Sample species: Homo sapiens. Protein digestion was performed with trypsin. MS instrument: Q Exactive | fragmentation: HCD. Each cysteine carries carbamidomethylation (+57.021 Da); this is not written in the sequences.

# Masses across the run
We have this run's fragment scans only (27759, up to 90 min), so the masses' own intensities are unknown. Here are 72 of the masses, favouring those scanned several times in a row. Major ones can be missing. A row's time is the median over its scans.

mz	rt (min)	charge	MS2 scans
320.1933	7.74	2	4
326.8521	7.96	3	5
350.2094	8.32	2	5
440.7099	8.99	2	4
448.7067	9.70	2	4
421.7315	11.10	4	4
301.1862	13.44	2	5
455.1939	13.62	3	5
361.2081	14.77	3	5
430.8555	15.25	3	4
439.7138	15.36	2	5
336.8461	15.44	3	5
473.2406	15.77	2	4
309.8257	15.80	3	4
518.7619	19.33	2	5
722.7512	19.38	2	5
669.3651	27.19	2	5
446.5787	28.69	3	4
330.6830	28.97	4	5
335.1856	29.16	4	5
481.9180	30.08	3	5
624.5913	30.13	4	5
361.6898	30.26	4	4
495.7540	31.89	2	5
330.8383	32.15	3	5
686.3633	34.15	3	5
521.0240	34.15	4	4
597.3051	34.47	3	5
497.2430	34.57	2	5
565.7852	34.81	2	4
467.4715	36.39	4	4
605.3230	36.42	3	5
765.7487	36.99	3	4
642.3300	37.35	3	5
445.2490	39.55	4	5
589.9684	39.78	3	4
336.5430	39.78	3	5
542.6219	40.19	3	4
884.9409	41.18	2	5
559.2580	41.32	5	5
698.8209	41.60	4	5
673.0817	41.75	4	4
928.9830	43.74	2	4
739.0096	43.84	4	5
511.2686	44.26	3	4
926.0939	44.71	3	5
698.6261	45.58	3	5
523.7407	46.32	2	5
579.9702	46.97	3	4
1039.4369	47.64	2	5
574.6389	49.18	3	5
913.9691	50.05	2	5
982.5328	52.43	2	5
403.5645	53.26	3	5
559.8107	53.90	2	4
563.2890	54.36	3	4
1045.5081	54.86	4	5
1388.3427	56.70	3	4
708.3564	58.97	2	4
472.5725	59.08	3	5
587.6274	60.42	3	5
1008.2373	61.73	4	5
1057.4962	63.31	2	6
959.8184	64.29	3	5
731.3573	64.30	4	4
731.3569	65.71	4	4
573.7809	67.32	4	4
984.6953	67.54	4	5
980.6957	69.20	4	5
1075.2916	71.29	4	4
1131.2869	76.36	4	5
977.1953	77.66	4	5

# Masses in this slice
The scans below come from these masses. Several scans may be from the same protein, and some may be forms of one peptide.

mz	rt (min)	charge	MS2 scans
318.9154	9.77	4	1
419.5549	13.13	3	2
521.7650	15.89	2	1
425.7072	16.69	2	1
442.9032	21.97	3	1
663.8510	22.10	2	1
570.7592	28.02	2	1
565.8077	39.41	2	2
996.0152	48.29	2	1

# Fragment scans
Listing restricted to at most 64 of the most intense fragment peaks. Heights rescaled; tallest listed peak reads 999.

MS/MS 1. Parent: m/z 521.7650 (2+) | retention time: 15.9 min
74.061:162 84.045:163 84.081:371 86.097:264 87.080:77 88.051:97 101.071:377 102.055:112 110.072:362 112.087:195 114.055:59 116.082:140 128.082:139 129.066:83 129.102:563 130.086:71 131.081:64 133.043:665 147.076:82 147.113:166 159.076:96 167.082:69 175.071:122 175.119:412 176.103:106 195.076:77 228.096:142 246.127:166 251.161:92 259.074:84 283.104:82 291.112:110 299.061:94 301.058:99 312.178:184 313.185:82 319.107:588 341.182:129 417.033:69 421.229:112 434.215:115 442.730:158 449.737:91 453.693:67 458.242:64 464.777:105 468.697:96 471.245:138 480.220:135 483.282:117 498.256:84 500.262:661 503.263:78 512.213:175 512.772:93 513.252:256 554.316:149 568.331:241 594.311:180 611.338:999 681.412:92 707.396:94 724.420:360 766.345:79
Peptide: TGCIGAK[Carbamyl]HR (90%)
From: Large ribosomal subunit protein uL5 (RPL11, P62913)
Fragment ions:
74.061 162 a1
84.045 163 ?
84.081 371 ?
86.097 264 imm L/I
87.080 77 ?
88.051 97 ?
101.071 377 int GA-28
102.055 112 ?
110.072 362 imm H
112.087 195 imm R-17
114.055 59 ?
116.082 140 ?
128.082 139 ?
129.066 83 int GA
129.102 563 ?
130.086 71 ?
131.081 64 a2
133.043 665 imm C(cam)
147.076 82 ?
147.113 166 ?
159.076 96 b2
167.082 69 ?
175.071 122 ?
175.119 412 y1
176.103 106 ?
195.076 77 ?
228.096 142 ?
246.127 166 ?
251.161 92 ?
259.074 84 ?
283.104 82 ?
291.112 110 a3
299.061 94 ?
301.058 99 ?
312.178 184 y2
313.185 82 ?
319.107 588 b3
341.182 129 ?
417.033 69 ?
421.229 112 ?
434.215 115 y7-17^2+
442.730 158 y7^2+
449.737 91 ?
453.693 67 ?
458.242 64 ?
464.777 105 ?
468.697 96 ?
471.245 138 y8^2+
480.220 135 ?
483.282 117 y3
498.256 84 ?
500.262 661 ?
503.263 78 ?
512.213 175 ?
512.772 93 ?
513.252 256 precursor-17^2+
554.316 149 y4
568.331 241 ?
594.311 180 y5-17
611.338 999 y5
681.412 92 ?
707.396 94 y6-17
724.420 360 y6
766.345 79 ?

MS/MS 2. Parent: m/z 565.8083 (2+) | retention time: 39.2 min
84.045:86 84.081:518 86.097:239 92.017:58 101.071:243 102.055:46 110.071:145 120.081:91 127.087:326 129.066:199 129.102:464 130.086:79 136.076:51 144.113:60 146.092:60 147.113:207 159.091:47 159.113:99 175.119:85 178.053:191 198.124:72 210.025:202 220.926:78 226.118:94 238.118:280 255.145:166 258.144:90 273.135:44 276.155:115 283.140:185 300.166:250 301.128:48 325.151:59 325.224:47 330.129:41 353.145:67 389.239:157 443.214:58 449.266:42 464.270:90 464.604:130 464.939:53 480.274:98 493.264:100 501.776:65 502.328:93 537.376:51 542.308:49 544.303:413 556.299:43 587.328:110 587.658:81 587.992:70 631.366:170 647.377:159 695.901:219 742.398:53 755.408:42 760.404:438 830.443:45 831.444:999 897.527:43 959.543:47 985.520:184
Peptide: GAK[Carbamyl]AEEILEK (85%)
From: Large ribosomal subunit protein uL5 (RPL11, P62913)
Fragment ions:
84.045 86 imm E-18
84.081 518 imm K-17
86.097 239 imm L/I
92.017 58 ?
101.071 243 a2
102.055 46 imm E
110.071 145 ?
120.081 91 ?
127.087 326 ?
129.066 199 b2
129.102 464 y1-18
130.086 79 y1-17
136.076 51 ?
144.113 60 ?
146.092 60 ?
147.113 207 y1
159.091 47 ?
159.113 99 ?
175.119 85 ?
178.053 191 ?
198.124 72 ?
210.025 202 ?
220.926 78 ?
226.118 94 ?
238.118 280 ?
255.145 166 ?
258.144 90 y2-18
273.135 44 ?
276.155 115 y2
283.140 185 b3-17
300.166 250 b3
301.128 48 ?
325.151 59 ?
325.224 47 ?
330.129 41 int AEE
353.145 67 ?
389.239 157 y3
443.214 58 int AEEI
449.266 42 ?
464.270 90 ?
464.604 130 ?
464.939 53 ?
480.274 98 ?
493.264 100 y8-17^2+
501.776 65 y8^2+
502.328 93 y4
537.376 51 ?
542.308 49 ?
544.303 413 ?
556.299 43 ?
587.328 110 ?
587.658 81 ?
587.992 70 ?
631.366 170 y5
647.377 159 ?
695.901 219 ?
742.398 53 y6-18
755.408 42 ?
760.404 438 y6
830.443 45 ?
831.444 999 y7
897.527 43 ?
959.543 47 ?
985.520 184 y8-17

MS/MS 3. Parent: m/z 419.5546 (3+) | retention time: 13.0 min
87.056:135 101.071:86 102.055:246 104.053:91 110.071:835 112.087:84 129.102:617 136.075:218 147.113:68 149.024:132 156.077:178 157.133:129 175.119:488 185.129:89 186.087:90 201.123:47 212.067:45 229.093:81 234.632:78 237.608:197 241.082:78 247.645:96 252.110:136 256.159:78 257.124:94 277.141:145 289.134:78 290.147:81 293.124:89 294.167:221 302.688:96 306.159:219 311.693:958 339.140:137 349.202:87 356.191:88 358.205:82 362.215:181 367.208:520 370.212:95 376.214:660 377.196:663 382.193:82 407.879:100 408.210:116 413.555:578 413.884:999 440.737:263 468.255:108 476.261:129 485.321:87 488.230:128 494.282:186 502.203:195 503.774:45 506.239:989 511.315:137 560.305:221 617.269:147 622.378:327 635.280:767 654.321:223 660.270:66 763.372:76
Peptide: HRISKEEAMR (99%)
From: Large ribosomal subunit protein uL5 (RPL11, P62913)
Fragment ions:
87.056 135 ?
101.071 86 ?
102.055 246 imm E
104.053 91 imm M
110.071 835 imm H
112.087 84 imm R-17
129.102 617 ?
136.075 218 ?
147.113 68 ?
149.024 132 ?
156.077 178 ?
157.133 129 ?
175.119 488 y1
185.129 89 ?
186.087 90 ?
201.123 47 int IS
212.067 45 ?
229.093 81 ?
234.632 78 ?
237.608 197 ?
241.082 78 ?
247.645 96 b4^2+
252.110 136 ?
256.159 78 ?
257.124 94 ?
277.141 145 b2-17
289.134 78 y2-17
290.147 81 ?
293.124 89 ?
294.167 221 b2
302.688 96 b5-18^2+
306.159 219 y2
311.693 958 b5^2+
339.140 137 ?
349.202 87 ?
356.191 88 ?
358.205 82 ?
362.215 181 ?
367.208 520 b6-18^2+
370.212 95 ?
376.214 660 b6^2+
377.196 663 y3
382.193 82 y6^2+
407.879 100 ?
408.210 116 ?
413.555 578 precursor-18^3+
413.884 999 precursor-17^3+
440.737 263 b7^2+
468.255 108 ?
476.261 129 ?
485.321 87 int RISK
488.230 128 y4-18
494.282 186 b4
502.203 195 ?
503.774 45 ?
506.239 989 y4
511.315 137 ?
560.305 221 y9^2+
617.269 147 y5-18
622.378 327 b5
635.280 767 y5
654.321 223 ?
660.270 66 ?
763.372 76 y6

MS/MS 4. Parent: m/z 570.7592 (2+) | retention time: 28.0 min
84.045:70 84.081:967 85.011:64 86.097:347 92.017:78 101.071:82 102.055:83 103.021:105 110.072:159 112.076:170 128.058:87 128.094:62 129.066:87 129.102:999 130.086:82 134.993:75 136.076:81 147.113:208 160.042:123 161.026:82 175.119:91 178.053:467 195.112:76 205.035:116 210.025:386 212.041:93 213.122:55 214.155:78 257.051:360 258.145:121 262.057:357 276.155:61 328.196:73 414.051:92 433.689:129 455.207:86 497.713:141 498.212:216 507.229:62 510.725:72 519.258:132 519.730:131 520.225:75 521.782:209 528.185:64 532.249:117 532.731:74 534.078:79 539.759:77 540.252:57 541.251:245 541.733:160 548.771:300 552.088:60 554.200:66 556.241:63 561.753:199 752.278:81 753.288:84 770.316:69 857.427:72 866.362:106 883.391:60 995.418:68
Against scan 2, the neutral mass is about 9.90 Da heavier. The peaks in common include scan 2's b2, y1 and y2.
Peptide: GAKAEEILEK, carrying an iron(III) ion in place of three protons (+52.911 Da) at an undetermined site (75%)
From: Large ribosomal subunit protein uL5 (RPL11, P62913), if the peptide is right
Fragment ions:
84.045 70 imm E-18
84.081 967 imm K-17
85.011 64 ?
86.097 347 imm L/I
92.017 78 ?
101.071 82 a2
102.055 83 imm E
103.021 105 ?
110.072 159 ?
112.076 170 ?
128.058 87 ?
128.094 62 ?
129.066 87 b2
129.102 999 y1-18
130.086 82 y1-17
134.993 75 ?
136.076 81 ?
147.113 208 y1
160.042 123 ?
161.026 82 ?
175.119 91 ?
178.053 467 ?
195.112 76 ?
205.035 116 ?
210.025 386 ?
212.041 93 ?
213.122 55 ?
214.155 78 ?
257.051 360 ?
258.145 121 y2-18
262.057 357 ?
276.155 61 y2
328.196 73 b4
414.051 92 ?
433.689 129 ?
455.207 86 ?
497.713 141 ?
498.212 216 y8-17^2+
507.229 62 ?
510.725 72 ?
519.258 132 ?
519.730 131 ?
520.225 75 ?
521.782 209 ?
528.185 64 ?
532.249 117 ?
532.731 74 ?
534.078 79 ?
539.759 77 ?
540.252 57 ?
541.251 245 ?
541.733 160 ?
548.771 300 ?
552.088 60 ?
554.200 66 ?
556.241 63 ?
561.753 199 precursor-18^2+
752.278 81 b7
753.288 84 ?
770.316 69 ?
857.427 72 ?
866.362 106 ?
883.391 60 ?
995.418 68 y8-17

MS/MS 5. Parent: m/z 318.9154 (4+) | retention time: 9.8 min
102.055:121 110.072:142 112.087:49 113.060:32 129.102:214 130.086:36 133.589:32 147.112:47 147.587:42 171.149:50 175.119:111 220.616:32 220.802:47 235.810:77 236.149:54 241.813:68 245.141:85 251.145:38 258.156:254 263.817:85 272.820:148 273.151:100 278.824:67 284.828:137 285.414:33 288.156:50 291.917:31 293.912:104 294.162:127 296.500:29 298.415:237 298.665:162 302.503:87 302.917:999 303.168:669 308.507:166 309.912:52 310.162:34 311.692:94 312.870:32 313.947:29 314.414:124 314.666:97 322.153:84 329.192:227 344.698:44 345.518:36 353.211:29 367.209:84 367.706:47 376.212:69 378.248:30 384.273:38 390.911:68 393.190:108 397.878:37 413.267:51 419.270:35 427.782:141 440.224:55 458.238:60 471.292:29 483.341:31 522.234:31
Compared with scan 3, this peptide measures about 15.99 Da heavier. The peaks in common include scan 3's b2, b5^2+, b6^2+ and y1. Moved by the same mass: scan 3's y2 to 322.153, y3 to 393.190, y4 to 522.234.
Peptide: HRISKEEAM[Oxidation]R (90%)
From: Large ribosomal subunit protein uL5 (RPL11, P62913)
Fragment ions:
102.055 121 imm E
110.072 142 imm H
112.087 49 imm R-17
113.060 32 ?
129.102 214 ?
130.086 36 ?
133.589 32 ?
147.112 47 ?
147.587 42 b2^2+
171.149 50 ?
175.119 111 y1
220.616 32 ?
220.802 47 ?
235.810 77 ?
236.149 54 ?
241.813 68 ?
245.141 85 ?
251.145 38 b6^3+
258.156 254 y2-64
263.817 85 ?
272.820 148 ?
273.151 100 ?
278.824 67 ?
284.828 137 ?
285.414 33 ?
288.156 50 ?
291.917 31 ?
293.912 104 ?
294.162 127 b2
296.500 29 ?
298.415 237 ?
298.665 162 ?
302.503 87 ?
302.917 999 precursor-64^4+
303.168 669 precursor-64^4+ iso1
308.507 166 ?
309.912 52 ?
310.162 34 ?
311.692 94 b5^2+
312.870 32 ?
313.947 29 ?
314.414 124 precursor-18^4+
314.666 97 precursor-17^4+
322.153 84 y2
329.192 227 y3-64
344.698 44 ?
345.518 36 ?
353.211 29 ?
367.209 84 b6-18^2+
367.706 47 b6-17^2+
376.212 69 b6^2+
378.248 30 ?
384.273 38 ?
390.911 68 ?
393.190 108 y3
397.878 37 ?
413.267 51 ?
419.270 35 ?
427.782 141 ?
440.224 55 ?
458.238 60 y4-64
471.292 29 ?
483.341 31 ?
522.234 31 y4

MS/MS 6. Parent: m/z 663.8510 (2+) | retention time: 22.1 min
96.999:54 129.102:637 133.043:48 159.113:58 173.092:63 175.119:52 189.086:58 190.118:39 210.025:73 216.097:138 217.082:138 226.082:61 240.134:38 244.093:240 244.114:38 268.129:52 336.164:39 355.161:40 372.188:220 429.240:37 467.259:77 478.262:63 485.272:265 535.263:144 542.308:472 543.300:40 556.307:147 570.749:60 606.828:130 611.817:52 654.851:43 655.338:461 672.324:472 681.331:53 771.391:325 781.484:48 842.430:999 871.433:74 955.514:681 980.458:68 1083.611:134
Peptide: NEKIAVHCTVR (99%)
From: Large ribosomal subunit protein uL5 (RPL11, P62913)
Fragment ions:
96.999 54 ?
129.102 637 ?
133.043 48 imm C(cam)
159.113 58 ?
173.092 63 ?
175.119 52 y1
189.086 58 ?
190.118 39 ?
210.025 73 ?
216.097 138 a2
217.082 138 ?
226.082 61 b2-18
240.134 38 ?
244.093 240 b2
244.114 38 ?
268.129 52 ?
336.164 39 ?
355.161 40 b3-17
372.188 220 b3
429.240 37 ?
467.259 77 b4-18
478.262 63 y8^2+
485.272 265 b4
535.263 144 y4
542.308 472 y9^2+
543.300 40 ?
556.307 147 b5
570.749 60 ?
606.828 130 y10^2+
611.817 52 ?
654.851 43 precursor-18^2+
655.338 461 precursor-17^2+
672.324 472 y5
681.331 53 ?
771.391 325 y6
781.484 48 ?
842.430 999 y7
871.433 74 ?
955.514 681 y8
980.458 68 ?
1083.611 134 y9

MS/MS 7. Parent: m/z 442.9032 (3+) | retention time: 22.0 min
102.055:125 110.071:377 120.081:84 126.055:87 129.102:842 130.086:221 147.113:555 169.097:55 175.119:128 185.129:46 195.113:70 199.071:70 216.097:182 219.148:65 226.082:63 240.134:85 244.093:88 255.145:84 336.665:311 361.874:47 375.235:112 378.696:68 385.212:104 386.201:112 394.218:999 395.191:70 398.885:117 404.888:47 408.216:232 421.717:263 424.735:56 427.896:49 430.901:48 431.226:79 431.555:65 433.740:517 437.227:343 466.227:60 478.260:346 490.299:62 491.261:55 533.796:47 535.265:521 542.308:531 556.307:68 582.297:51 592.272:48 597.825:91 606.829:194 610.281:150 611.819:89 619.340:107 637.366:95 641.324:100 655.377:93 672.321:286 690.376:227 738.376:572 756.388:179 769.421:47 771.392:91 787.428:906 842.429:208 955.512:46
Same neutral mass as scan 6, at another charge and at about the same time. Recurring here: that scan's y4, y5, y6, y7, y8, y8^2+, y9^2+ and y10^2+.
Peptide: NEKIAVHCTVR (99%)
From: Large ribosomal subunit protein uL5 (RPL11, P62913)
Fragment ions:
102.055 125 imm E
110.071 377 imm H
120.081 84 ?
126.055 87 ?
129.102 842 ?
130.086 221 ?
147.113 555 ?
169.097 55 ?
175.119 128 y1
185.129 46 ?
195.113 70 ?
199.071 70 ?
216.097 182 a2
219.148 65 ?
226.082 63 b2-18
240.134 85 ?
244.093 88 b2
255.145 84 ?
336.665 311 y5^2+
361.874 47 y9^3+
375.235 112 y3
378.696 68 ?
385.212 104 ?
386.201 112 y6^2+
394.218 999 ?
395.191 70 ?
398.885 117 ?
404.888 47 y10^3+
408.216 232 ?
421.717 263 y7^2+
424.735 56 ?
427.896 49 ?
430.901 48 ?
431.226 79 ?
431.555 65 ?
433.740 517 ?
437.227 343 precursor-17^3+
466.227 60 ?
478.260 346 y8^2+
490.299 62 ?
491.261 55 ?
533.796 47 y9-17^2+
535.265 521 y4
542.308 531 y9^2+
556.307 68 b5
582.297 51 ?
592.272 48 ?
597.825 91 y10-18^2+
606.829 194 y10^2+
610.281 150 ?
611.819 89 ?
619.340 107 ?
637.366 95 b6-18
641.324 100 ?
655.377 93 b6
672.321 286 y5
690.376 227 ?
738.376 572 ?
756.388 179 ?
769.421 47 ?
771.392 91 y6
787.428 906 ?
842.429 208 y7
955.512 46 y8

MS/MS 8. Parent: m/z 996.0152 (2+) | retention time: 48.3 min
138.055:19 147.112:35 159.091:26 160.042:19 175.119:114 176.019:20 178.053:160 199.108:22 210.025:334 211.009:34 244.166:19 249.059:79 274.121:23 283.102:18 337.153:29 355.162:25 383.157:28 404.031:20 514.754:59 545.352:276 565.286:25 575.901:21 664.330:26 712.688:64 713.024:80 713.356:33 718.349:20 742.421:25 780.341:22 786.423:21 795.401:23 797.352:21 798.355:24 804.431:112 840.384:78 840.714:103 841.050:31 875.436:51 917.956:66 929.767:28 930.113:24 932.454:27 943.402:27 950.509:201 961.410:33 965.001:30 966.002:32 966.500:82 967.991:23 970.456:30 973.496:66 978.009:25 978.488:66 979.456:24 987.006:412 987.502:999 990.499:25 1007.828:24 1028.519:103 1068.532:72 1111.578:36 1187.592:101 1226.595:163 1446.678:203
Peptide: KLCLNICVGESGDRLTR (90%)
From: Large ribosomal subunit protein uL5 (RPL11, P62913)
Fragment ions:
138.055 19 ?
147.112 35 ?
159.091 26 ?
160.042 19 ?
175.119 114 y1
176.019 20 ?
178.053 160 ?
199.108 22 ?
210.025 334 ?
211.009 34 ?
244.166 19 ?
249.059 79 ?
274.121 23 int LC
283.102 18 ?
337.153 29 ?
355.162 25 ?
383.157 28 ?
404.031 20 ?
514.754 59 ?
545.352 276 y4
565.286 25 ?
575.901 21 ?
664.330 26 ?
712.688 64 ?
713.024 80 ?
713.356 33 ?
718.349 20 ?
742.421 25 b6
780.341 22 ?
786.423 21 y7-18
795.401 23 y14^2+
797.352 21 ?
798.355 24 ?
804.431 112 y7
840.384 78 ?
840.714 103 ?
841.050 31 ?
875.436 51 ?
917.956 66 ?
929.767 28 ?
930.113 24 ?
932.454 27 ?
943.402 27 ?
950.509 201 ?
961.410 33 ?
965.001 30 ?
966.002 32 ?
966.500 82 ?
967.991 23 ?
970.456 30 ?
973.496 66 ?
978.009 25 ?
978.488 66 ?
979.456 24 ?
987.006 412 precursor-18^2+
987.502 999 precursor-17^2+
990.499 25 y9
1007.828 24 ?
1028.519 103 ?
1068.532 72 ?
1111.578 36 ?
1187.592 101 b10
1226.595 163 ?
1446.678 203 b13

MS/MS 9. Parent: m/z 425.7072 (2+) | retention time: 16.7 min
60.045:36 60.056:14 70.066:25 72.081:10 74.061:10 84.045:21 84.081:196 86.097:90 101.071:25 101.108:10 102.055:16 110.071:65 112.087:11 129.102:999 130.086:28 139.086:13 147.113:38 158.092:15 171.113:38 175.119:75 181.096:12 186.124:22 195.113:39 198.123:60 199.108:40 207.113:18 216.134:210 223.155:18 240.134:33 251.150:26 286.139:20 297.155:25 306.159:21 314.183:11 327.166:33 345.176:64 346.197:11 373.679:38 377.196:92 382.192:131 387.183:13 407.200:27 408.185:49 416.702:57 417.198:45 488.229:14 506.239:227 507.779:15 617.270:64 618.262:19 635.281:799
Against scan 3, the neutral mass is about 406.24 Da lighter. The peaks in common include scan 3's y1, y2, y3, y4, y5 and y6^2+. Moved by the same mass: scan 3's b5 to 216.134 (b2 here).
Peptide: SKEEAMR (99%)
From: Large ribosomal subunit protein uL5 (RPL11, P62913)
Fragment ions:
60.045 36 a1
60.056 14 ?
70.066 25 ?
72.081 10 ?
74.061 10 ?
84.045 21 imm E-18
84.081 196 imm K-17
86.097 90 ?
101.071 25 ?
101.108 10 imm K
102.055 16 imm E
110.071 65 ?
112.087 11 imm R-17
129.102 999 ?
130.086 28 ?
139.086 13 ?
147.113 38 ?
158.092 15 y1-17
171.113 38 ?
175.119 75 y1
181.096 12 ?
186.124 22 ?
195.113 39 ?
198.123 60 b2-18
199.108 40 b2-17
207.113 18 ?
216.134 210 b2
223.155 18 ?
240.134 33 ?
251.150 26 ?
286.139 20 ?
297.155 25 ?
306.159 21 y2
314.183 11 ?
327.166 33 b3-18
345.176 64 b3
346.197 11 ?
373.679 38 y6-17^2+
377.196 92 y3
382.192 131 y6^2+
387.183 13 ?
407.200 27 ?
408.185 49 ?
416.702 57 precursor-18^2+
417.198 45 precursor-17^2+
488.229 14 y4-18
506.239 227 y4
507.779 15 ?
617.270 64 y5-18
618.262 19 ?
635.281 799 y5

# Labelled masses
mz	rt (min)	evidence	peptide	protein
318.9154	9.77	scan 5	HRISKEEAM[Oxidation]R	RPL11
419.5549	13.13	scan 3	HRISKEEAMR	RPL11
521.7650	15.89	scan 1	TGCIGAK[Carbamyl]HR	RPL11
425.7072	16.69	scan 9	SKEEAMR	RPL11
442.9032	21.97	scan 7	NEKIAVHCTVR	RPL11
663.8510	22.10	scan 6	NEKIAVHCTVR	RPL11
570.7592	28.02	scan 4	GAKAEEILEK with an iron(III) ion in place of three protons (+52.911 Da) (unlocalised) (uncertain)	RPL11, if the peptide is right
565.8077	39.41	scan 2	GAK[Carbamyl]AEEILEK	RPL11
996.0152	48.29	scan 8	KLCLNICVGESGDRLTR	RPL11

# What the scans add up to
- Scans 1, 2, 3, 5, 6, 7, 8 and 9: 6 peptides of Large ribosomal subunit protein uL5 (RPL11, P62913). These scans cover residues 19-35, 65-85 and 148-164 of its 178 residues. Scan 4 may belong here too.